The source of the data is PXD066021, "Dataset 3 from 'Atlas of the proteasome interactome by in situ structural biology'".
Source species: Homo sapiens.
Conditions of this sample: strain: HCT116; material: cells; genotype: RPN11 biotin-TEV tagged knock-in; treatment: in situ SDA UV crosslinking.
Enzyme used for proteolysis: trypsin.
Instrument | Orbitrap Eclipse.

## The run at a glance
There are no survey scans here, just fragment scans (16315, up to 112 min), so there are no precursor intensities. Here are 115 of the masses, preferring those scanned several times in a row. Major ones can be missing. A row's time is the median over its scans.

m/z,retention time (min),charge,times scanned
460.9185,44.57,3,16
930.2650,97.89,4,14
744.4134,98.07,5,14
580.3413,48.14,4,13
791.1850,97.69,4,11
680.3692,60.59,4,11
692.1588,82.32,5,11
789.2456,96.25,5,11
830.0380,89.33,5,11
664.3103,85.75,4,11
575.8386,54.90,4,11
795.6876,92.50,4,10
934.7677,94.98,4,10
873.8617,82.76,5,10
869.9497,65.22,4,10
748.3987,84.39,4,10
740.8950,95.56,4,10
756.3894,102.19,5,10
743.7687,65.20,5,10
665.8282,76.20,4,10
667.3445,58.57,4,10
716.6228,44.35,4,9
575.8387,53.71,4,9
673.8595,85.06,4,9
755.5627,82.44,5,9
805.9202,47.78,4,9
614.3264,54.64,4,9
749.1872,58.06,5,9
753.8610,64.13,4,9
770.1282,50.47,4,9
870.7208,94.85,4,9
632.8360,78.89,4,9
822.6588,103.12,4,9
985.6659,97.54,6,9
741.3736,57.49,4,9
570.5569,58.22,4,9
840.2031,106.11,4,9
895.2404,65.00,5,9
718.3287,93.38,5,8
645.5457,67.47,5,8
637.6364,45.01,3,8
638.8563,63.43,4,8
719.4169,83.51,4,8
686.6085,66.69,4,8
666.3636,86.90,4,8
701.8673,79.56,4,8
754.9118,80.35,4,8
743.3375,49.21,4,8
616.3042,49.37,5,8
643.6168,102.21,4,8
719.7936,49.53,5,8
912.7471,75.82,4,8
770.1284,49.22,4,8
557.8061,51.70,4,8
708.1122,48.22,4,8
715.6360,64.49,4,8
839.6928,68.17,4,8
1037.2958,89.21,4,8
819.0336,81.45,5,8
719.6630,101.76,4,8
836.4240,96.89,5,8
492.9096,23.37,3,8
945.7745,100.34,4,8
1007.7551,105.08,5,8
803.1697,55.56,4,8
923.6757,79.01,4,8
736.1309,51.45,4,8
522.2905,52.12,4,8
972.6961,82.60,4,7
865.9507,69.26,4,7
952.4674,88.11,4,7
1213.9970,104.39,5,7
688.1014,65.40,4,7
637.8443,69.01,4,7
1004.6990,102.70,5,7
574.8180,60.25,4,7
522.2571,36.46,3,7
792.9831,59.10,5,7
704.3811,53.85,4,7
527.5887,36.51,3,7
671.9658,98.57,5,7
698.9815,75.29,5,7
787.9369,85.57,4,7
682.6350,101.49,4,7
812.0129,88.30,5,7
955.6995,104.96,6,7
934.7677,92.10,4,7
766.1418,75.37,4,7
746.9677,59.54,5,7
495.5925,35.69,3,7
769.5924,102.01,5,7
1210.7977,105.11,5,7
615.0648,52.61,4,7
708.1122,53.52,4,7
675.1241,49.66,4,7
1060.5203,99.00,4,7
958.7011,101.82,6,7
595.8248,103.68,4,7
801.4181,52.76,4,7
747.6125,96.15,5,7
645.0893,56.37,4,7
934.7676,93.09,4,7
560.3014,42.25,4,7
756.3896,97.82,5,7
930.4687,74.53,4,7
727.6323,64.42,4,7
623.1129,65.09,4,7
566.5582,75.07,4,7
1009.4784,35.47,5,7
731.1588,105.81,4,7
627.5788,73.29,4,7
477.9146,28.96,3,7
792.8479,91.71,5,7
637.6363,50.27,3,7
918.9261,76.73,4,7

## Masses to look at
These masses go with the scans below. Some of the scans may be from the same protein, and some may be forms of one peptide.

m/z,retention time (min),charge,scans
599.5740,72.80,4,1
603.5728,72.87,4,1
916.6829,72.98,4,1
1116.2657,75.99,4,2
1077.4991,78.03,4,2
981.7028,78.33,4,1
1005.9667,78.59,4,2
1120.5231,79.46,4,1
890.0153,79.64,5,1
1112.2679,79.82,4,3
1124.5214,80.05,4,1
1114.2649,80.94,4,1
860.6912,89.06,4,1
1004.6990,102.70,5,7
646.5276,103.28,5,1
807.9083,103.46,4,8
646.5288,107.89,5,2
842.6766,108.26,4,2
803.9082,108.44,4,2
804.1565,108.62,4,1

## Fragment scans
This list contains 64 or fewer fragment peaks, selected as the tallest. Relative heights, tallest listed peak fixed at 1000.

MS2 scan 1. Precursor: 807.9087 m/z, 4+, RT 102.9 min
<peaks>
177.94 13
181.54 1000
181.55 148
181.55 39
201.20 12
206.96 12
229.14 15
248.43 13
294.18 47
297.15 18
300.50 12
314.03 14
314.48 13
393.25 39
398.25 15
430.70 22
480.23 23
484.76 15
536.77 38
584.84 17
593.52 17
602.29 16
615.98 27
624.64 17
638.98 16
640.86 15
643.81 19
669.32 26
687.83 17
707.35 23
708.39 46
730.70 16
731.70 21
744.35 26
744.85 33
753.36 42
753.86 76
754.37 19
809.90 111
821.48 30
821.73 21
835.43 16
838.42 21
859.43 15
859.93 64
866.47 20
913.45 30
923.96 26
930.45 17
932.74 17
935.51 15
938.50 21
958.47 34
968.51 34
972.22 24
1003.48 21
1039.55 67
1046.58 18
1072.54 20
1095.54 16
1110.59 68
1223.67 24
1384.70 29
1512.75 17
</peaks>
Putative peptide: HLEEHVDVLMTSNIVQC(+57.02)LAAM(+15.99)LDTVVFK
Certainty: almost certain, 99%
Fragment annotation:
mz,ion
809.90,b14^2+
1110.59,y10
1039.55,y9
294.18,y2
708.39,y6
753.36,b13^2+
393.25,y3
536.77,b9^2+
968.51,y8
744.85,b13-H2O^2+ 13C
821.48,y7
615.98,b16^3+
744.35,b13-H2O^2+
669.32,b17^3+
1223.67,y11
480.23,b8^2+
430.70,b7^2+
1003.48,b17^2+
1072.54,b9
754.37,b20^3+
643.81,b11-H2O^2+
1046.58,y10-CH4SO
602.29,b10^2+
730.70,b19^3+
1095.54,b19^2+
859.43,b15^2+
484.76,y8^2+

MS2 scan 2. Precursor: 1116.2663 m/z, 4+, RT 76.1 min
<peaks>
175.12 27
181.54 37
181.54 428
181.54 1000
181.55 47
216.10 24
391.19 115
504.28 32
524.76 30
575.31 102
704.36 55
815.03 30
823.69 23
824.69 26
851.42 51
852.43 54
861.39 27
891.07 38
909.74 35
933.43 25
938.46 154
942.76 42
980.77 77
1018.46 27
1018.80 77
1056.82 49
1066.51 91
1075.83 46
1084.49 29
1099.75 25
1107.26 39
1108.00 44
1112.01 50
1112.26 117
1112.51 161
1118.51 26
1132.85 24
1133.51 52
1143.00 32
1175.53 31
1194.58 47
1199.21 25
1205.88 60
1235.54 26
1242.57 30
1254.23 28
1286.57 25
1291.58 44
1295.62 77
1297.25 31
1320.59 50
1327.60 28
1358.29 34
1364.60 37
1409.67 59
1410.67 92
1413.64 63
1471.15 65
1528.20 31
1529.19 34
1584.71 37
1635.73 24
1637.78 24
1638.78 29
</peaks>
Putative peptide: (-17.03)-QTGRPEM(+15.99)VVGWYHSHPGFGC(+57.02)WLSGVDINTQQSFEALSER
Certainty: highly likely, 85%
Other contenders: none of these (less likely, 15%)
Fragment annotation:
mz,ion
1112.51,parent-NH3^4+ 13C2
938.46,y8
1112.26,parent-NH3^4+ 13C
391.19,y3
575.31,y5
1410.67,y12 13C
1066.51,y9
1295.62,y11
980.77,b26^3+
1018.80,b27^3+ 13C
1409.67,y12
704.36,y6
852.43,y7 13C
851.42,y7
1112.01,parent-NH3^4+
1194.58,y10
1291.58,b22^2+
504.28,y4
1175.53,b31^3+
524.76,y9-H2O^2+
1638.78,y14 13C
1018.46,b27^3+
175.12,y1
861.39,b22^3+
1637.78,y14
1132.85,b30^3+
823.69,b21^3+

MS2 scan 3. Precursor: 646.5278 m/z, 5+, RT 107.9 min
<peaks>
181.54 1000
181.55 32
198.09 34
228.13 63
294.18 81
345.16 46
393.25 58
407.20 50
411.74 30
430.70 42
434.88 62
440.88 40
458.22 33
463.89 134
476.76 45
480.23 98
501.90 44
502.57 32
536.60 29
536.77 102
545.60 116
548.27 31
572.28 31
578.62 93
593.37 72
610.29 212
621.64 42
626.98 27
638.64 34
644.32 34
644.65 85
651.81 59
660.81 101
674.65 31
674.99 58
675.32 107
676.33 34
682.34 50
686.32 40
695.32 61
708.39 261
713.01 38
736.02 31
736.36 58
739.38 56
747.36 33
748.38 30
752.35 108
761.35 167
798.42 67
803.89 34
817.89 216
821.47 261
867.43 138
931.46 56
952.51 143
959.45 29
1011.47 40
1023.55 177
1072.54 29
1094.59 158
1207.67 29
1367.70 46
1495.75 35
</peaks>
The same neutral mass as scan 1, in a different charge state, but 5 min later. A modification may sit on another residue here, which would move the fragments between the two sites. The peaks in common include that scan's b7^2+, b8^2+, b9, b9^2+, y2, y3, y6 and y7.
Putative peptide: HLEEHVDVLM(+15.99)TSNIVQC(+57.02)LAAMLDTVVFK
Certainty: almost certain, 99%
Fragment annotation:
mz,ion
821.47,y7
708.39,y6
817.89,b14^2+
610.29,b10^2+
1023.55,y9
761.35,b13^2+
1094.59,y10
952.51,y8
867.43,b15^2+
545.60,b14^3+
752.35,b13-H2O^2+
675.32,b17^3+ 13C2
536.77,b9^2+
660.81,b11^2+
480.23,b8^2+
578.62,b15^3+
294.18,y2
593.37,y5
228.13,internal NI
695.32,b12-H2O^2+
651.81,b11-H2O^2+
393.25,y3
736.36,b19^3+ 13C
674.99,b17^3+ 13C
931.46,b16^2+
739.38,y13-H2O^2+
407.20,b10^3+
1367.70,y12
345.16,internal C(+57.02)LA
476.76,y8^2+
430.70,b7^2+
1011.47,b17^2+
440.88,b11^3+
1495.75,y13
674.65,b17^3+
736.02,b19^3+
748.38,y13^2+
1072.54,b9
1207.67,y11
959.45,b8

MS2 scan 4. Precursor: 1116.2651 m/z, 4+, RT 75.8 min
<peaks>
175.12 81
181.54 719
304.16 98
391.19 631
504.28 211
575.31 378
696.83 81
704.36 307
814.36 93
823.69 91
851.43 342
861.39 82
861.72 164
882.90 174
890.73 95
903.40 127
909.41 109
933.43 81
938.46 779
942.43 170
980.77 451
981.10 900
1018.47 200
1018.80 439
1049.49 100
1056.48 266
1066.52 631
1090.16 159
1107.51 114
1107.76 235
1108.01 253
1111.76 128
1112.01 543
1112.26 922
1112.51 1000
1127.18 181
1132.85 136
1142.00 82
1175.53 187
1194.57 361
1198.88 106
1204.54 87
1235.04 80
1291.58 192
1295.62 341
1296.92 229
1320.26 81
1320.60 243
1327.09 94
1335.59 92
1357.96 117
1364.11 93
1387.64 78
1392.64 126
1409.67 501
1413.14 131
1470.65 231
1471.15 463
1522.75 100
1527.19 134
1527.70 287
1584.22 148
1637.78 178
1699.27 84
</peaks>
The same precursor as scan 2 and at about the same time. Recurring here: scan 2's y6, y7, y8, y9, y10, y11, y12 and y14.
Putative peptide: (-17.03)-QTGRPEM(+15.99)VVGWYHSHPGFGC(+57.02)WLSGVDINTQQSFEALSER
Certainty: almost certain, 98%
Fragment annotation:
mz,ion
1112.51,parent-NH3^4+ 13C2
1112.26,parent-NH3^4+ 13C
981.10,b26^3+ 13C
938.46,y8
391.19,y3
1066.52,y9
1112.01,parent-NH3^4+
1409.67,y12
1471.15,b26^2+ 13C
980.77,b26^3+
1018.80,b27^3+ 13C
575.31,y5
1194.57,y10
851.43,y7
1295.62,y11
704.36,y6
1527.70,b27^2+ 13C
1056.48,b28^3+
1320.60,b35^3+ 13C
1470.65,b26^2+
504.28,y4
1018.47,b27^3+
1291.58,b22^2+
1175.53,b31^3+
1637.78,y14
882.90,b15^2+
942.43,b25^3+
861.72,b22^3+ 13C
1090.16,b29^3+
1584.22,b28^2+
1132.85,b30^3+
1527.19,b27^2+
1413.14,b25^2+
1111.76,parent-H2O^4+
1392.64,y12-NH3
1357.96,b36^3+
909.41,b24^3+
1522.75,y13
1049.49,y9-NH3
304.16,y2
814.36,b14^2+
823.69,b21^3+
1204.54,b32^3+
1142.00,b20^2+
861.39,b22^3+
175.12,y1
1320.26,b35^3+
696.83,y12-NH3^2+
1235.04,b21^2+

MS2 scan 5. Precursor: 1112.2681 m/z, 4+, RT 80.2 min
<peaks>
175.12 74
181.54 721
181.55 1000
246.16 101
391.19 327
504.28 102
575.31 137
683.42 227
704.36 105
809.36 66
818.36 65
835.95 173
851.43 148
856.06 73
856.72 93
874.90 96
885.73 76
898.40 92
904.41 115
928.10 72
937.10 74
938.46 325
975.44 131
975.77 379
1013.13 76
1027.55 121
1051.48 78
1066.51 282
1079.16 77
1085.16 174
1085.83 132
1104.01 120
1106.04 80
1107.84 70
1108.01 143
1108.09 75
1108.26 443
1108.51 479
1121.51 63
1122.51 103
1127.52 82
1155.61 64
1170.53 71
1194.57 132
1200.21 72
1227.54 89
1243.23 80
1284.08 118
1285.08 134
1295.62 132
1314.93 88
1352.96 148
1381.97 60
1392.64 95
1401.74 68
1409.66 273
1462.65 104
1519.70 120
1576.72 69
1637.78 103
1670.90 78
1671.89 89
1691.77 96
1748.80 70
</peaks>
Relative to scan 4, the neutral mass is about 15.99 Da lighter. The peaks in common include that scan's y6, y7, y8, y9, y10, y11, y12 and y14. Moved by the same mass, divided by the ion's charge: scan 4's b15^2+ to 874.90, b21^3+ to 818.36, b22^3+ to 856.06, b25^3+ to 937.10, b26^2+ to 1462.65.
Putative peptide: (-17.03)-QTGRPEMVVGWYHSHPGFGC(+57.02)WLSGVDINTQQSFEALSER
Certainty: highly likely, 90%
Fragment annotation:
mz,ion
1108.51,parent-NH3^4+ 13C2
1108.26,parent-NH3^4+ 13C
975.77,b26^3+ 13C
391.19,y3
938.46,y8
1066.51,y9
1409.66,y12
851.43,y7
1108.01,parent-NH3^4+
575.31,y5
1295.62,y11
1194.57,y10
975.44,b26^3+
704.36,y6
1462.65,b26^2+
1637.78,y14
504.28,y4
874.90,b15^2+
1392.64,y12-NH3
1314.93,b35^3+
1127.52,b30^3+
1013.13,b27^3+
175.12,y1
937.10,b25^3+
856.06,b22^3+
1748.80,b15
818.36,b21^3+

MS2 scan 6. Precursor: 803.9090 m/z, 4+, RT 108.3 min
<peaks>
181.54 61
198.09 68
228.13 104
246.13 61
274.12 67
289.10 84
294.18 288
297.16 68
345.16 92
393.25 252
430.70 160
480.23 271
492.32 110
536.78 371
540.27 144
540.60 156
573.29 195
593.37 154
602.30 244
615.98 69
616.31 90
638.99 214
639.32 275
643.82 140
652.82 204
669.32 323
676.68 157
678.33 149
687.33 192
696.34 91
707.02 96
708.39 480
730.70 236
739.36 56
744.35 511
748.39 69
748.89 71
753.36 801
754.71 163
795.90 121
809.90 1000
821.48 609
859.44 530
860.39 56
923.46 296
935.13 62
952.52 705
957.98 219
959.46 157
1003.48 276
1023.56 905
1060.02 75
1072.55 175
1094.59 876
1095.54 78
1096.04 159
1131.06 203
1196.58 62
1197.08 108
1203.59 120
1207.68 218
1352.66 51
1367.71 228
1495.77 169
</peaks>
Against scan 3, the neutral mass is about 16.00 Da lighter. The peaks in common include scan 3's y7, y8, y9, y10, y11, y12, y13 and y13^2+. Moved by the same mass, divided by the ion's charge: scan 3's b10^2+ to 602.30, b11^2+ to 652.82, b13^2+ to 753.36, b14^2+ to 809.90, b14^3+ to 540.27.
Putative peptide: HLEEHVDVLMTSNIVQC(+57.02)LAAMLDTVVFK
Certainty: almost certain, 99%
Fragment annotation:
mz,ion
809.90,b14^2+
1023.56,y9
1094.59,y10
753.36,b13^2+
952.52,y8
821.48,y7
859.44,b15^2+
744.35,b13-H2O^2+
708.39,y6
536.78,b9^2+
669.32,b17^3+
923.46,b16^2+
294.18,y2
1003.48,b17^2+
480.23,b8^2+
393.25,y3
602.30,b10^2+
730.70,b19^3+
1367.71,y12
1207.68,y11
652.82,b11^2+
1131.06,b20^2+
573.29,b15^3+
687.33,b12-H2O^2+
1072.55,b9
1495.77,y13
430.70,b7^2+
1096.04,b19^2+ 13C
959.46,b8
540.60,b14^3+ 13C
593.37,y5
540.27,b14^3+
643.82,b11-H2O^2+
1203.59,b10
492.32,y4
1197.08,b21^2+ 13C
228.13,internal NI
707.02,b18^3+
345.16,internal C(+57.02)LA
696.34,b12^2+
616.31,b16^3+ 13C
289.10,internal QC(+57.02)
1095.54,b19^2+
1060.02,b18^2+
748.89,y13^2+ 13C
748.39,y13^2+
615.98,b16^3+
274.12,internal C(+57.02)L
1196.58,b21^2+
246.13,internal C(+57.02)L-CO
860.39,b7
1352.66,b24-NH3^2+

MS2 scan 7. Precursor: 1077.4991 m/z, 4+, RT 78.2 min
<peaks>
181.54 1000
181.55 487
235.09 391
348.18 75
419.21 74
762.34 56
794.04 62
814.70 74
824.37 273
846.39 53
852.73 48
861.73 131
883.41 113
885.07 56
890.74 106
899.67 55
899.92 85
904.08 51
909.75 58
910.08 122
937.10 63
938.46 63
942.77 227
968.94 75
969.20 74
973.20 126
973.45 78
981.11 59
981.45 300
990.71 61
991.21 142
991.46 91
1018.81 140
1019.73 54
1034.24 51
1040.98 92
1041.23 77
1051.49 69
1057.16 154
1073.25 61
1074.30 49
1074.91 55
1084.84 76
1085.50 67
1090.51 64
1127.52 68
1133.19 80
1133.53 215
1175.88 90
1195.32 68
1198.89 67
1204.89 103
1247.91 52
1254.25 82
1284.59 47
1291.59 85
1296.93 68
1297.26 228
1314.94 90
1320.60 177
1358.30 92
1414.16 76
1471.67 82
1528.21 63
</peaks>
Putative peptide: QTGRPEMVVGWYHSHPGFGC(+57.02)WLSGVDINTQQSFEALSE
Certainty: highly likely, 85%
Other contenders: none of these (less likely, 15%)
Fragment annotation:
mz,ion
235.09,y2
1297.26,b34^3+ 13C
942.77,b25^3+
1133.53,b30^3+ 13C
1320.60,b35^3+
1018.81,b27^3+
861.73,b22^3+
910.08,b24^3+ 13C
883.41,b15^2+
890.74,b23^3+
1204.89,b32^3+
1358.30,b36^3+
1175.88,b31^3+
1133.19,b30^3+
348.18,y3
419.21,y4
1296.93,b34^3+
1090.51,b29^3+
1073.25,parent-NH3^4+
981.11,b26^3+
909.75,b24^3+

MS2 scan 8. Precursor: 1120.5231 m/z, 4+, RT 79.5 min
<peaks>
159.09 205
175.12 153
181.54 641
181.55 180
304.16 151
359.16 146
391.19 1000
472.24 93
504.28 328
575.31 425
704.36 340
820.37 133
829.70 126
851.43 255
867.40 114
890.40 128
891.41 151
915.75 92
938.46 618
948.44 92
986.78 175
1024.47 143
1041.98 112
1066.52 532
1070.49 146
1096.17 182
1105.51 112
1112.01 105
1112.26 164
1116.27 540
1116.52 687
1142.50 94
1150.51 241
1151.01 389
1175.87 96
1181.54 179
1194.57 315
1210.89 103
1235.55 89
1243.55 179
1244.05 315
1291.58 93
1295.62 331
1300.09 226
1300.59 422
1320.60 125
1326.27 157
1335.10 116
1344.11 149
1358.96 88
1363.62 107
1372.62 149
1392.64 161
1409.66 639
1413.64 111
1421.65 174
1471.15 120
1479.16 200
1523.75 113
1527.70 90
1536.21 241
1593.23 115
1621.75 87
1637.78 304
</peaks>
Compared with scan 2, the neutral mass is about 17.03 Da heavier. The peaks in common include that scan's y6, y7, y8, y9, y10, y11, y12 and y14. Shifted by that mass, divided by the ion's charge: that scan's b22^2+ to 1300.09.
Putative peptide: QTGRPEM(+15.99)VVGWYHSHPGFGC(+57.02)WLSGVDINTQQSFEALSER
Certainty: almost certain, 98%
Fragment annotation:
mz,ion
391.19,y3
1116.52,parent-NH3^4+ 13C
1409.66,y12
938.46,y8
1116.27,parent-NH3^4+
1066.52,y9
575.31,y5
1300.59,b22^2+ 13C
1151.01,b20^2+ 13C
704.36,y6
1295.62,y11
504.28,y4
1194.57,y10
1244.05,b21^2+ 13C
1637.78,y14
851.43,y7
1150.51,b20^2+
1300.09,b22^2+
159.09,immonium W
1479.16,b26^2+
1243.55,b21^2+
1421.65,b25^2+
1392.64,b37^3+
175.12,y1
891.41,b15^2+
304.16,y2
359.16,internal SGVD
1070.49,b19^2+
1335.10,b23-NH3^2+
1041.98,b18^2+
1363.62,b36^3+
1291.58,b22-NH3^2+

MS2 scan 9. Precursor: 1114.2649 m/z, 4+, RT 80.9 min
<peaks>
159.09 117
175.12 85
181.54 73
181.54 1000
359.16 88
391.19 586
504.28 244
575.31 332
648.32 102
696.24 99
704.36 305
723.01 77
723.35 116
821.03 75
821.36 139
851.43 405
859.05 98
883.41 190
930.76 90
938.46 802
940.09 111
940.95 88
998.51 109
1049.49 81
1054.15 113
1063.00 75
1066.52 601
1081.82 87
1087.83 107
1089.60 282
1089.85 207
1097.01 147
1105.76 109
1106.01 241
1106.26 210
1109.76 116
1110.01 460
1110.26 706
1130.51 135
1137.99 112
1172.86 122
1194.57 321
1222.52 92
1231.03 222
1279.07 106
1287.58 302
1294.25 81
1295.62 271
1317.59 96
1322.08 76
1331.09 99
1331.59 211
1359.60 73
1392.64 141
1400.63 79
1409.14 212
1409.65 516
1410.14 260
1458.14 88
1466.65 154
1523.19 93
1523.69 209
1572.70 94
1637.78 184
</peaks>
Compared with scan 5, the neutral mass is about 7.99 Da heavier. Recurring here: scan 5's y6, y7, y8, y9, y10, y11, y12 and y14. Moved by the same mass, divided by the ion's charge: scan 5's b21^3+ to 821.03, b26^2+ to 1466.65, b35^3+ to 1317.59.
Putative peptide: QTGRPEMVVGWYHSHPGFGC(+47.98)WLSGVDINTQQSFEALSER
Certainty: more likely than not, 80%
Other contenders: none of these (less likely, 20%)
Fragment annotation:
mz,ion
938.46,y8
1110.26,parent-NH3^4+ 13C
1066.52,y9
391.19,y3
1409.65,y12
1110.01,parent-NH3^4+
851.43,y7
575.31,y5
1194.57,y10
704.36,y6
1287.58,b22^2+
1295.62,y11
504.28,y4
1231.03,b21^2+
1409.14,b25^2+
1331.59,b23^2+ 13C
1523.69,b27^2+ 13C
883.41,b15^2+
1637.78,y14
1466.65,b26^2+
1392.64,y12-NH3
821.36,b21^3+ 13C
1172.86,b31^3+
159.09,immonium W
1109.76,parent-H2O^4+
1137.99,b20^2+
998.51,b9
1279.07,b22-NH3^2+
648.32,y11^2+
696.24,internal PGFGC(+47.98)W
1331.09,b23^2+
1317.59,b35^3+
1523.19,b27^2+
1222.52,b21-NH3^2+
1458.14,b26-NH3^2+
940.95,y17^2+
359.16,internal SGVD
175.12,y1
1049.49,y9-NH3
1400.63,b25-NH3^2+
1322.08,b23-H2O^2+
821.03,b21^3+
1359.60,b24^2+

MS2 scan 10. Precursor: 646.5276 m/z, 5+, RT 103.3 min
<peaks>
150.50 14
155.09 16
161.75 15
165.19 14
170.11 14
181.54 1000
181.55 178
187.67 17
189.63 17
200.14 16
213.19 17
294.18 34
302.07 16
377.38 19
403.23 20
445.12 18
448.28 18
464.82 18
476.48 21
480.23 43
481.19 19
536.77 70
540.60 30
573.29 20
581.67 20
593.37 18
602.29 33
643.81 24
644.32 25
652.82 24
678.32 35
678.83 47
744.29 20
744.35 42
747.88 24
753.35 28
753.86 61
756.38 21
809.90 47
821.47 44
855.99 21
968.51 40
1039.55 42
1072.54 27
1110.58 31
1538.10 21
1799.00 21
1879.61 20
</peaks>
Same precursor as scan 3, but 5 min earlier. A modification may sit on another residue here, which would move the fragments between the two sites. Recurring here: that scan's b8^2+, b9, b9^2+, y2, y5 and y7.
Putative peptide: HLEEHVDVLMTSNIVQC(+57.02)LAAM(+15.99)LDTVVFK
Certainty: highly likely, 90%
Fragment annotation:
mz,ion
536.77,b9^2+
809.90,b14^2+
821.47,y7
480.23,b8^2+
1039.55,y9
744.35,b13-H2O^2+
968.51,y8
294.18,y2
602.29,b10^2+
1110.58,y10
753.35,b13^2+
1072.54,b9
644.32,b11-H2O^2+ 13C
652.82,b11^2+
643.81,b11-H2O^2+
756.38,y13^2+
573.29,b15^3+
593.37,y5

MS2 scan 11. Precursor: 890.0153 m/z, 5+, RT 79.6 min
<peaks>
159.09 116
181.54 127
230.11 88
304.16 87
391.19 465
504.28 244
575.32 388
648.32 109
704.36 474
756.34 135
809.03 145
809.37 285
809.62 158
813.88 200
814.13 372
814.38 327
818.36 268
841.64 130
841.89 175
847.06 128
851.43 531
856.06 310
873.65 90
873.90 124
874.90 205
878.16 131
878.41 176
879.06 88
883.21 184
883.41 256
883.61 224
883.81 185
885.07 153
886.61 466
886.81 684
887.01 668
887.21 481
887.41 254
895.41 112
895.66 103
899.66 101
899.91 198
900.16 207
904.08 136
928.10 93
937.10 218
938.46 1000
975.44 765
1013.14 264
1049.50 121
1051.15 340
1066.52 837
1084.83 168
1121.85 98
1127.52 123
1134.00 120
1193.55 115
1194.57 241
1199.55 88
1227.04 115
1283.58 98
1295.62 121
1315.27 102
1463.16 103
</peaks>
Same neutral mass as scan 5, at another charge. Shared peaks include scan 5's y4, y5, y6, y7, y8, y9, y10 and y11.
Putative peptide: (-17.03)-QTGRPEMVVGWYHSHPGFGC(+57.02)WLSGVDINTQQSFEALSER
Certainty: almost certain, 99%
Fragment annotation:
mz,ion
938.46,y8
1066.52,y9
975.44,b26^3+
886.81,parent-NH3^5+ 13C
887.01,parent-NH3^5+ 13C2
851.43,y7
887.21,parent-NH3^5+ 13C3
704.36,y6
886.61,parent-NH3^5+
391.19,y3
575.32,y5
1051.15,b28^3+
856.06,b22^3+
818.36,b21^3+
1013.14,b27^3+
504.28,y4
1194.57,y10
937.10,b25^3+
874.90,b15^2+
1084.83,b29^3+
885.07,b23^3+
904.08,b24^3+
756.34,b20^3+
1127.52,b30^3+
1049.50,y9-NH3
1295.62,y11
1134.00,b20^2+
159.09,immonium W
1227.04,b21^2+
648.32,y11^2+
1283.58,b22^2+
230.11,internal TQ
304.16,y2

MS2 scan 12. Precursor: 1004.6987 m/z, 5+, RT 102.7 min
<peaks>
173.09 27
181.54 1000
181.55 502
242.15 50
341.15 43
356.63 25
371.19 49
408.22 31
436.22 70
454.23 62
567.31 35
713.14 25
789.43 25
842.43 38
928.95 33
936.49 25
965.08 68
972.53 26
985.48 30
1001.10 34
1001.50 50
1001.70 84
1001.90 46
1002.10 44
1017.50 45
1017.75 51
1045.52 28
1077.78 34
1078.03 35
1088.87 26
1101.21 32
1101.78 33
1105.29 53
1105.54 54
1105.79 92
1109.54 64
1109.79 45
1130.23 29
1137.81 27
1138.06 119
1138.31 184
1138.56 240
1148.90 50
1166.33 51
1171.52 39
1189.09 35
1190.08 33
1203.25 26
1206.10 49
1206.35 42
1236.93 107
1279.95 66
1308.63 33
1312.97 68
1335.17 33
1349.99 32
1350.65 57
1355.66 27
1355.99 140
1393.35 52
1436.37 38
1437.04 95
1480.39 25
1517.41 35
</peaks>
Putative peptide: unknown

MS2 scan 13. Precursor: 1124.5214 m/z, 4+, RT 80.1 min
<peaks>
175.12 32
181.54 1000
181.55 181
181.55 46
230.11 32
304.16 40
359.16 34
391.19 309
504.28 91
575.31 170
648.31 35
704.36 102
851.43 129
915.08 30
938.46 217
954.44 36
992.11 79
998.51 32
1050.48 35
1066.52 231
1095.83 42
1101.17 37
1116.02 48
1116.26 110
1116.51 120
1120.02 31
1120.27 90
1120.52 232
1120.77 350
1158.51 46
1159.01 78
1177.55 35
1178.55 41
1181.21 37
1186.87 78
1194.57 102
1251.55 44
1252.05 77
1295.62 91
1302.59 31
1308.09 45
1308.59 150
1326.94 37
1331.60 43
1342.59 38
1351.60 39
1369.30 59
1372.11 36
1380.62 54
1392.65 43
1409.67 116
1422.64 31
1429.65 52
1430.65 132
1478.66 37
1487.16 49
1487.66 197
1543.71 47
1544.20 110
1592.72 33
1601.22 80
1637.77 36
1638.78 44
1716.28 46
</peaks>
Compared with scan 8, the neutral mass is about 15.99 Da heavier. Shared peaks include scan 8's y6, y7, y8, y9, y10, y11, y12 and y14. Shifted by that mass, divided by the ion's charge: that scan's b20^2+ to 1158.51, b21^2+ to 1251.55, b22^2+ to 1308.09, b25^2+ to 1429.65, b26^2+ to 1487.16.
Putative peptide: QTGRPEMVVGW(+31.99)YHSHPGFGC(+57.02)WLSGVDINTQQSFEALSER
Certainty: more likely than not, 65%
Other contenders: QTGRPEMVVGWYHSHPGFGC(+57.02)W(+31.99)LSGVDINTQQSFEALSER (less likely, 10%); none of these (less likely, 25%)
Fragment annotation (top candidate):
mz,ion
1120.77,parent-NH3^4+ 13C2
391.19,y3
1120.52,parent-NH3^4+ 13C
1066.52,y9
938.46,y8
575.31,y5
851.43,y7
1409.67,y12
1544.20,b27^2+ 13C
1194.57,y10
704.36,y6
504.28,y4
1295.62,y11
1120.27,parent-NH3^4+
1159.01,b20^2+ 13C
1252.05,b21^2+ 13C
1429.65,b25^2+
1487.16,b26^2+
1543.71,b27^2+
1158.51,b20^2+
1308.09,b22^2+
1638.78,y14 13C
1251.55,b21^2+
1392.65,y12-NH3
1178.55,y10-NH3 13C
304.16,y2
1351.60,b23^2+
1342.59,b23-H2O^2+
1101.17,b29^3+
1478.66,b26-NH3^2+
1637.77,y14
648.31,y11^2+
1177.55,y10-NH3
359.16,internal SGVD
998.51,b9
230.11,b2
175.12,y1
1120.02,parent-H2O^4+

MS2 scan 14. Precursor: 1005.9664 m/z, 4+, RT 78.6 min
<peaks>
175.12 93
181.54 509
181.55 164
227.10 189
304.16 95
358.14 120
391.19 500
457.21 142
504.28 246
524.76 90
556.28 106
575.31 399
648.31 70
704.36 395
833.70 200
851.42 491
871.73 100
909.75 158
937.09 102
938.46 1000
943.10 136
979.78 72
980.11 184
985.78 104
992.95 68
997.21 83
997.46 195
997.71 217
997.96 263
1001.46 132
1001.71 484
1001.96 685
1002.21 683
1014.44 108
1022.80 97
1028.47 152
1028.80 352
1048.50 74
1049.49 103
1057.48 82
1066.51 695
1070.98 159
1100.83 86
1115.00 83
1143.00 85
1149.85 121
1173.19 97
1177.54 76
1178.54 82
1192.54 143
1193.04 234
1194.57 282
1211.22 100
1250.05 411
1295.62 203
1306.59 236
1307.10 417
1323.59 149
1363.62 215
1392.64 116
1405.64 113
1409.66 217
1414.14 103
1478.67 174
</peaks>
Against scan 11, this peptide measures about 425.20 Da lighter. Recurring here: that scan's y5, y6, y7, y8, y9, y10, y11 and y11^2+. Moved by the same mass, divided by the ion's charge: scan 11's b21^2+ to 1014.44 (b17^2+ here), b22^2+ to 1070.98 (b18^2+ here), b26^3+ to 833.70 (b22^3+ here), b29^3+ to 943.10 (b25^3+ here), b30^3+ to 985.78 (b26^3+ here).
Putative peptide: PEMVVGWYHSHPGFGC(+57.02)WLSGVDINTQQSFEALSER
Certainty: almost certain, 99%
Fragment annotation:
mz,ion
938.46,y8
1066.51,y9
1001.96,parent-NH3^4+ 13C
1002.21,parent-NH3^4+ 13C2
391.19,y3
851.42,y7
1001.71,parent-NH3^4+
1307.10,b23^2+ 13C
1250.05,b22^2+
575.31,y5
704.36,y6
1028.80,b27^3+ 13C
1194.57,y10
504.28,y4
1306.59,b23^2+
1193.04,b21^2+ 13C
1409.66,y12
1363.62,b24^2+
1295.62,y11
833.70,b22^3+
227.10,b2
1070.98,b18^2+
1028.47,b27^3+
1323.59,b11
1192.54,b21^2+
457.21,b4
943.10,b25^3+
1001.46,parent-H2O^4+
358.14,b3
1392.64,y12-NH3
1405.64,b25-NH3^2+
1014.44,b17^2+
556.28,b5
985.78,b26^3+
1414.14,b25^2+
1049.49,y9-NH3
1173.19,b31^3+
304.16,y2
175.12,y1
524.76,y9-H2O^2+
1143.00,b20^2+
1178.54,y10-NH3 13C
1057.48,b28^3+
1177.54,y10-NH3
1048.50,y9-H2O
648.31,y11^2+

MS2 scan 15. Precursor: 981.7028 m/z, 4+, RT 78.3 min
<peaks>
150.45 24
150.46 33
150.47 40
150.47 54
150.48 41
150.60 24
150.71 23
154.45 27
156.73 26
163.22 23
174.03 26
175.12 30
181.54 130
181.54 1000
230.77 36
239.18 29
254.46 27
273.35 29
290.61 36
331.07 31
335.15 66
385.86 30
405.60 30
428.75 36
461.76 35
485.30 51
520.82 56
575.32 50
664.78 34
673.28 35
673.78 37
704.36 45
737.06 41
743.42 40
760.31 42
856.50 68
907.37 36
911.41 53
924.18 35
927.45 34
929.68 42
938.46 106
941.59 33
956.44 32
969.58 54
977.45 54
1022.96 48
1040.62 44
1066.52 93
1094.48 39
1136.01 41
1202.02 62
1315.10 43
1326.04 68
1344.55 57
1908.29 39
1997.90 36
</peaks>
Compared with scan 14, this peptide measures about 97.05 Da lighter. Recurring here: scan 14's y1, y5, y6, y8 and y9. Shifted by that mass, divided by the ion's charge: scan 14's b20^2+ to 1094.48 (b19^2+ here), b24^2+ to 1315.10 (b23^2+ here).
Putative peptide: EMVVGWYHSHPGFGC(+57.02)WLSGVDINTQQSFEALSER
Certainty: about even, 60%
Other contenders: none of these (about even, 40%)
Fragment annotation:
mz,ion
938.46,y8
1066.52,y9
977.45,parent-NH3^4+
575.32,y5
704.36,y6
1315.10,b23^2+
1094.48,b19^2+
175.12,y1

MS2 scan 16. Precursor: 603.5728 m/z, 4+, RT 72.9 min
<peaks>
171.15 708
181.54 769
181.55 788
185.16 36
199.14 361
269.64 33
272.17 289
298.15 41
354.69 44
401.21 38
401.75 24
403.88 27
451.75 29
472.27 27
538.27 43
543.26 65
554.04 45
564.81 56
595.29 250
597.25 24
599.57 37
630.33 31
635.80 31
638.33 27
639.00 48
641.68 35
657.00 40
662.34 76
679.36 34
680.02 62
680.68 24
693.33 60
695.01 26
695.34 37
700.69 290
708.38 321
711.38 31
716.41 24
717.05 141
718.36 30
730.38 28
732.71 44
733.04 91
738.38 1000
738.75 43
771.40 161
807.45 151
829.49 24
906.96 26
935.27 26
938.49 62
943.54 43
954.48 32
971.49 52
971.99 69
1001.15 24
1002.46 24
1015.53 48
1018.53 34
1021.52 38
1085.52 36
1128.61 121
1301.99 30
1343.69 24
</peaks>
Putative peptide: VVIDAFRLINANM(+15.99)MVLGHEPR
Certainty: more likely than not, 70%
Other contenders: VVIDAFRLINANMM(+15.99)VLGHEPR (less likely, 30%)
Fragment annotation (top candidate):
mz,ion
738.38,y19^3+
171.15,a2
199.14,b2
708.38,y6
700.69,y18^3+
272.17,y2
595.29,y5
771.40,y20^3+
807.45,y7
662.34,y17^3+
543.26,y9^2+
938.49,y8
554.04,y19^4+
354.69,y6^2+
538.27,y4
298.15,y5^2+
1021.52,y9-CH4SO
401.21,y3
1085.52,y9
269.64,y4^2+
635.80,y11^2+

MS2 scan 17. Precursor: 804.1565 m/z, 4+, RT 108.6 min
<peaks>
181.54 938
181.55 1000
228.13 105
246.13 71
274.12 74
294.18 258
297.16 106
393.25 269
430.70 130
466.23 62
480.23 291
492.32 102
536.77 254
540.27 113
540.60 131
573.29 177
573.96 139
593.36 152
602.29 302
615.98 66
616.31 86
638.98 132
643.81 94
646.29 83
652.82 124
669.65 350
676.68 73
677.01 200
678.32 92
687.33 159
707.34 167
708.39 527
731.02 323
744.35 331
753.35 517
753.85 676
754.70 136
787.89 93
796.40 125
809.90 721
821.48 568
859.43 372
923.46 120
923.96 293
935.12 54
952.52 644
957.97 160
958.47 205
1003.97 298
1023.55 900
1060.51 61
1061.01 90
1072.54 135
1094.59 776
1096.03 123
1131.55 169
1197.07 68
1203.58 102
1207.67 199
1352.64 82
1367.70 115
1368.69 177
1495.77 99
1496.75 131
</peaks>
Relative to scan 6, the neutral mass is about 0.99 Da heavier. The peaks in common include that scan's y5, y6, y7, y8, y9, y10, y11 and y12. Shifted by that mass, divided by the ion's charge: that scan's b16^2+ to 923.96, b16^3+ to 616.31, b17^2+ to 1003.97, b17^3+ to 669.65, b18^2+ to 1060.51.
Putative peptide: HLEEHVDVLMTSNIVQ(+0.98)C(+57.02)LAAMLDTVVFK
Certainty: almost certain, 99%
Fragment annotation:
mz,ion
1023.55,y9
1094.59,y10
809.90,b14^2+
753.85,b13^2+ 13C
952.52,y8
821.48,y7
708.39,y6
753.35,b13^2+
859.43,b15^2+
669.65,b17^3+
744.35,b13-H2O^2+
731.02,b19^3+
602.29,b10^2+
1003.97,b17^2+
923.96,b16^2+
480.23,b8^2+
393.25,y3
294.18,y2
536.77,b9^2+
1207.67,y11
573.29,b15^3+
1131.55,b20^2+
707.34,b18^3+
687.33,b12-H2O^2+
593.36,y5
754.70,b20^3+
1072.54,b9
540.60,b14^3+ 13C
1496.75,y13
430.70,b7^2+
652.82,b11^2+
1096.03,b19^2+
1367.70,y12
540.27,b14^3+
228.13,internal NI
1203.58,b10
492.32,y4
643.81,b11-H2O^2+
1061.01,b18^2+ 13C
616.31,b16^3+
646.29,b5
1352.64,b24-H2O^2+
274.12,internal C(+57.02)L
246.13,internal C(+57.02)L-CO
1197.07,b21^2+
1060.51,b18^2+

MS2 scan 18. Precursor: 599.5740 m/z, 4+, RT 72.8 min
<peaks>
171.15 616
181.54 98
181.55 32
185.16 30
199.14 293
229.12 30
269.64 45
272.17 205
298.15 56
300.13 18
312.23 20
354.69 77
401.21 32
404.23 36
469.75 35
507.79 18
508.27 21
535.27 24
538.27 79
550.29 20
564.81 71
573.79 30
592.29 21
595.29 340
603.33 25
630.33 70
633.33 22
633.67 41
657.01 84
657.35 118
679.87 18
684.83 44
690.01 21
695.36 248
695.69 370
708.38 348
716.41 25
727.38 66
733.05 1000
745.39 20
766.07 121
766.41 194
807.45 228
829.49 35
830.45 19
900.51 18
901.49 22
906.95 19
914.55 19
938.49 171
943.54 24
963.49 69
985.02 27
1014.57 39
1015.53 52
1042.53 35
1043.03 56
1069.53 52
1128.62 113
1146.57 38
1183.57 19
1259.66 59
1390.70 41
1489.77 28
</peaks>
Putative peptide: VVIDAFRLINANMMVLGHEPR
Certainty: almost certain, 99%
Fragment annotation:
mz,ion
733.05,y19^3+
171.15,a2
695.69,y18^3+ 13C
708.38,y6
595.29,y5
199.14,b2
695.36,y18^3+
807.45,y7
272.17,y2
766.41,y20^3+ 13C
938.49,y8
766.07,y20^3+
657.35,y17^3+ 13C
657.01,y17^3+
538.27,y4
354.69,y6^2+
298.15,y5^2+
1043.03,y18^2+ 13C
1069.53,y9
269.64,y4^2+
684.83,y12^2+
633.67,y16^3+ 13C
404.23,y7^2+
1042.53,y18^2+
469.75,y8^2+
401.21,y3
229.12,internal ID
985.02,y17^2+
535.27,y9^2+
633.33,y16^3+
592.29,y10^2+
312.23,b3
914.55,b8
1183.57,y10
300.13,internal NAN

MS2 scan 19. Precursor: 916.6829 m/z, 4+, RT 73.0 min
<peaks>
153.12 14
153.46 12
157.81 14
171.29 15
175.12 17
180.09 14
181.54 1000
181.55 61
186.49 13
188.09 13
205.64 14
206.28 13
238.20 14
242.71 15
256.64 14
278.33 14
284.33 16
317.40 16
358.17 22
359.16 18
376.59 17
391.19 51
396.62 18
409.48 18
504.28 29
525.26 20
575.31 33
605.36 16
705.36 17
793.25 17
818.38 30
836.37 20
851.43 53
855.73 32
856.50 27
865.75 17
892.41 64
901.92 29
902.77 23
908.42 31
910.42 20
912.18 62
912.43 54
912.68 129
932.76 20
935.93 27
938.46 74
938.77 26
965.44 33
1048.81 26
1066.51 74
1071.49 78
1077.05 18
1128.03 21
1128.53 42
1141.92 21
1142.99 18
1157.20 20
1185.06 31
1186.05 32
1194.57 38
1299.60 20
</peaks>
Against scan 14, the neutral mass is about 357.13 Da lighter. Recurring here: that scan's y1, y3, y4, y5, y7, y8, y9 and y10. Shifted by that mass, divided by the ion's charge: that scan's b18^2+ to 892.41 (b15^2+ here), b22^2+ to 1071.49 (b19^2+ here), b23^2+ to 1128.03 (b20^2+ here), b24^2+ to 1185.06 (b21^2+ here).
Putative peptide: VVGWYHSHPGFGC(+57.02)WLSGVDINTQQSFEALSER
Certainty: highly likely, 90%
Fragment annotation:
mz,ion
912.68,parent-NH3^4+ 13C
1071.49,b19^2+
938.46,y8
1066.51,y9
892.41,b15^2+
912.18,parent-H2O^4+
912.43,parent-NH3^4+
851.43,y7
391.19,y3
1128.53,b20^2+ 13C
1194.57,y10
575.31,y5
1185.06,b21^2+
504.28,y4
935.93,b16^2+
358.17,internal TQQ
1128.03,b20^2+
1299.60,b23^2+
359.16,internal SGVD
175.12,y1

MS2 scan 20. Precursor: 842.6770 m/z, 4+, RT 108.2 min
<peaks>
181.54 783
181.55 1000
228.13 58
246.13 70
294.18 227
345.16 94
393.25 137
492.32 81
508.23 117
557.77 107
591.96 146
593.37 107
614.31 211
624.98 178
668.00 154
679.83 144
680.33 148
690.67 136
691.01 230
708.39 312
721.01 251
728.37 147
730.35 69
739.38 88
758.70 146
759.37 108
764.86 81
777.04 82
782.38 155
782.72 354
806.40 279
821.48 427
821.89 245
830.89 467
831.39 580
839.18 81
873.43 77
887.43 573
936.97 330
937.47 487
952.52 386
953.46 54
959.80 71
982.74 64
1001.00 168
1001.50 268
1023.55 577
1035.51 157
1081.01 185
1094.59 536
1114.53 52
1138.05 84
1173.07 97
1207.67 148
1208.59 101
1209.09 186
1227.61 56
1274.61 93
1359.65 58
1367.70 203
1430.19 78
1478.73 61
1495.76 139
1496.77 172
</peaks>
Putative peptide: no confident match

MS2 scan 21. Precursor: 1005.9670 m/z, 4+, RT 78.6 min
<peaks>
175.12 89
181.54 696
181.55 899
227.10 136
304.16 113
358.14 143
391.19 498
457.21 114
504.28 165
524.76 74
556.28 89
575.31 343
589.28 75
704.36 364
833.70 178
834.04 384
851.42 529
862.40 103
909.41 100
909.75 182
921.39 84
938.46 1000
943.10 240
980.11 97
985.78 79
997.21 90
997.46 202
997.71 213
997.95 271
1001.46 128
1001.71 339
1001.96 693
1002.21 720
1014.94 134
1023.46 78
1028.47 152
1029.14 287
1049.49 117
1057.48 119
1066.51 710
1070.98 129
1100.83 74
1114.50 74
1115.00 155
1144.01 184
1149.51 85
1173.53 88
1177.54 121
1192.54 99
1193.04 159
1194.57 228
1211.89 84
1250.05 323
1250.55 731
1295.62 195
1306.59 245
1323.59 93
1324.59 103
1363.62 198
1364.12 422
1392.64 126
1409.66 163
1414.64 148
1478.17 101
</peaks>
Same precursor as scan 14 and at about the same time. Recurring here: scan 14's y5, y6, y7, y8, y9, y10, y11 and y12.
Putative peptide: PEMVVGWYHSHPGFGC(+57.02)WLSGVDINTQQSFEALSER
Certainty: almost certain, 99%
Fragment annotation:
mz,ion
938.46,y8
1250.55,b22^2+ 13C
1002.21,parent-NH3^4+ 13C2
1066.51,y9
1001.96,parent-NH3^4+ 13C
851.42,y7
391.19,y3
1364.12,b24^2+ 13C
834.04,b22^3+ 13C
704.36,y6
575.31,y5
1001.71,parent-NH3^4+
1250.05,b22^2+
1306.59,b23^2+
943.10,b25^3+
1194.57,y10
1363.62,b24^2+
1295.62,y11
909.75,b24^3+ 13C
833.70,b22^3+
504.28,y4
1409.66,y12
1193.04,b21^2+ 13C
1115.00,b19^2+ 13C
1028.47,b27^3+
358.14,b3
227.10,b2
1070.98,b18^2+
1001.46,parent-H2O^4+
1392.64,y12-NH3
1177.54,y10-NH3
1057.48,b28^3+
1049.49,y9-NH3
457.21,b4
304.16,y2
1324.59,b11 13C
1478.17,b26^2+
909.41,b24^3+
1192.54,b21^2+
1323.59,b11
175.12,y1
556.28,b5
1149.51,b30^3+
921.39,b16^2+
985.78,b26^3+
589.28,y10-NH3^2+
1114.50,b19^2+
524.76,y9-H2O^2+

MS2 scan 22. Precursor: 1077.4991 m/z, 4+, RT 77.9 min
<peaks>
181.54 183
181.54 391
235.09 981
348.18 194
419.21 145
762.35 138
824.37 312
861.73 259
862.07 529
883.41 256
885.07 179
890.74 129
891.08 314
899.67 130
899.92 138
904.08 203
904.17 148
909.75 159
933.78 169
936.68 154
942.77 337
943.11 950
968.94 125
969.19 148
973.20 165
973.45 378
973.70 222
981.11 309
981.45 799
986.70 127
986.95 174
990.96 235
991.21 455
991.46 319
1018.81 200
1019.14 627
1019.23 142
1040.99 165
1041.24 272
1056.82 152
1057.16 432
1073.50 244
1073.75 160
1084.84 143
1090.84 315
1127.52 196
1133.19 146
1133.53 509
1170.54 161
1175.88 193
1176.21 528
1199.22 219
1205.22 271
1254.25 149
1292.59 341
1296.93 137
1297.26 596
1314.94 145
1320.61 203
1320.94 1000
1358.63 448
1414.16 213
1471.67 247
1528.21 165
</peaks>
The same precursor as scan 7 and at about the same time. Shared peaks include that scan's b27^3+, b30^3+, b31^3+, b34^3+, b35^3+, y2, y3 and y4.
Putative peptide: QTGRPEMVVGWYHSHPGFGC(+57.02)WLSGVDINTQQSFEALSE
Certainty: highly likely, 85%
Other contenders: none of these (less likely, 15%)
Fragment annotation:
mz,ion
235.09,y2
943.11,b25^3+ 13C
981.45,b26^3+ 13C
1019.14,b27^3+ 13C
1297.26,b34^3+ 13C
862.07,b22^3+ 13C
1176.21,b31^3+ 13C
1133.53,b30^3+ 13C
1057.16,b28^3+ 13C
942.77,b25^3+
891.08,b23^3+ 13C
981.11,b26^3+
861.73,b22^3+
883.41,b15^2+
1320.61,b35^3+
1018.81,b27^3+
348.18,y3
1175.88,b31^3+
909.75,b24^3+
1056.82,b28^3+
1133.19,b30^3+
419.21,y4
1296.93,b34^3+
890.74,b23^3+

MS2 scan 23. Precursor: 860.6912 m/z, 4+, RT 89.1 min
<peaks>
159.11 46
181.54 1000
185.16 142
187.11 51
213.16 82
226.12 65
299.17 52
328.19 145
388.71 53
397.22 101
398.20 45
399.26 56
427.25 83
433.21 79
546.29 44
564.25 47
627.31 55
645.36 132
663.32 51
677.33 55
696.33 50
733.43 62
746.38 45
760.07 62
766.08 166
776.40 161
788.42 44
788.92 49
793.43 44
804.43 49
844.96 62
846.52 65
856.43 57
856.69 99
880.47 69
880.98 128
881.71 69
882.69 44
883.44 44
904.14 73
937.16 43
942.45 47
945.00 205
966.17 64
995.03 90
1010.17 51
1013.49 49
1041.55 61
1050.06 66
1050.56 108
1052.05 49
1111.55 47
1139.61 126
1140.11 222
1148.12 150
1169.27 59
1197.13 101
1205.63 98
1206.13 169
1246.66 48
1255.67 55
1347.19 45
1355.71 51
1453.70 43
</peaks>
Putative peptide: VIDVFAMPQSGTGVSVEAVDPVFQAKM(+15.99)LDMLK via the M+1 peak
Certainty: less likely, 25%
Other contenders: VIDVFAMPQSGTGVSVEAVDPVFQAKMLDM(+15.99)LK via the M+1 peak (less likely, 25%); none of these (about even, 50%)
Fragment annotation (top candidate):
mz,ion
776.40,b7
328.19,b3
185.16,a2
645.36,b6
427.25,b4
213.16,b2
399.26,a4

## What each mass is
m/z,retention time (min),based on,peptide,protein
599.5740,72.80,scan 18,VVIDAFRLINANMMVLGHEPR,PSMD14
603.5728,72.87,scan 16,VVIDAFRLINANM(+15.99)MVLGHEPR (site uncertain),PSMD14
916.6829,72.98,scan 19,VVGWYHSHPGFGC(+57.02)WLSGVDINTQQSFEALSER,PSMD14
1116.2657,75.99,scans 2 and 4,(-17.03)-QTGRPEM(+15.99)VVGWYHSHPGFGC(+57.02)WLSGVDINTQQSFEALSER,PSMD14
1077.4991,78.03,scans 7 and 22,QTGRPEMVVGWYHSHPGFGC(+57.02)WLSGVDINTQQSFEALSE,PSMD14
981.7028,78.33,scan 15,EMVVGWYHSHPGFGC(+57.02)WLSGVDINTQQSFEALSER (uncertain),"PSMD14, if the peptide is right"
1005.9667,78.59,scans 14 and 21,PEMVVGWYHSHPGFGC(+57.02)WLSGVDINTQQSFEALSER,PSMD14
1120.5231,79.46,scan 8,QTGRPEM(+15.99)VVGWYHSHPGFGC(+57.02)WLSGVDINTQQSFEALSER,PSMD14
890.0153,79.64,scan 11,(-17.03)-QTGRPEMVVGWYHSHPGFGC(+57.02)WLSGVDINTQQSFEALSER,PSMD14
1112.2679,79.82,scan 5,(-17.03)-QTGRPEMVVGWYHSHPGFGC(+57.02)WLSGVDINTQQSFEALSER,PSMD14
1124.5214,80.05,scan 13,QTGRPEMVVGW(+31.99)YHSHPGFGC(+57.02)WLSGVDINTQQSFEALSER (uncertain),"PSMD14, if the peptide is right"
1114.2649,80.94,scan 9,QTGRPEMVVGWYHSHPGFGC(+47.98)WLSGVDINTQQSFEALSER (uncertain),"PSMD14, if the peptide is right"
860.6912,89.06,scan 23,VIDVFAMPQSGTGVSVEAVDPVFQAKM(+15.99)LDMLK via the M+1 peak (only a guess),"PSMD14, if the peptide is right"
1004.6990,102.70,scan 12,unknown,-
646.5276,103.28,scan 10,HLEEHVDVLMTSNIVQC(+57.02)LAAM(+15.99)LDTVVFK,PSMD14
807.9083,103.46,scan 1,HLEEHVDVLMTSNIVQC(+57.02)LAAM(+15.99)LDTVVFK,PSMD14
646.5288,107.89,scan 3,HLEEHVDVLM(+15.99)TSNIVQC(+57.02)LAAMLDTVVFK,PSMD14
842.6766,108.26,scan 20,unknown,-
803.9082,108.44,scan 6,HLEEHVDVLMTSNIVQC(+57.02)LAAMLDTVVFK,PSMD14
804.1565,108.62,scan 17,HLEEHVDVLMTSNIVQ(+0.98)C(+57.02)LAAMLDTVVFK,PSMD14

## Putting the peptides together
- Scans 1, 2, 3, 4, 5, 6, 7, 8, 10, 11, 14, 16, 17, 18, 19, 21 and 22: 6 peptides of 26S proteasome non-ATPase regulatory subunit 14 (PSMD14, O00487). These scans cover residues 101-139, 155-175 and 283-310 of its 310 residues. Scans 9, 13, 15 and 23 may belong here too.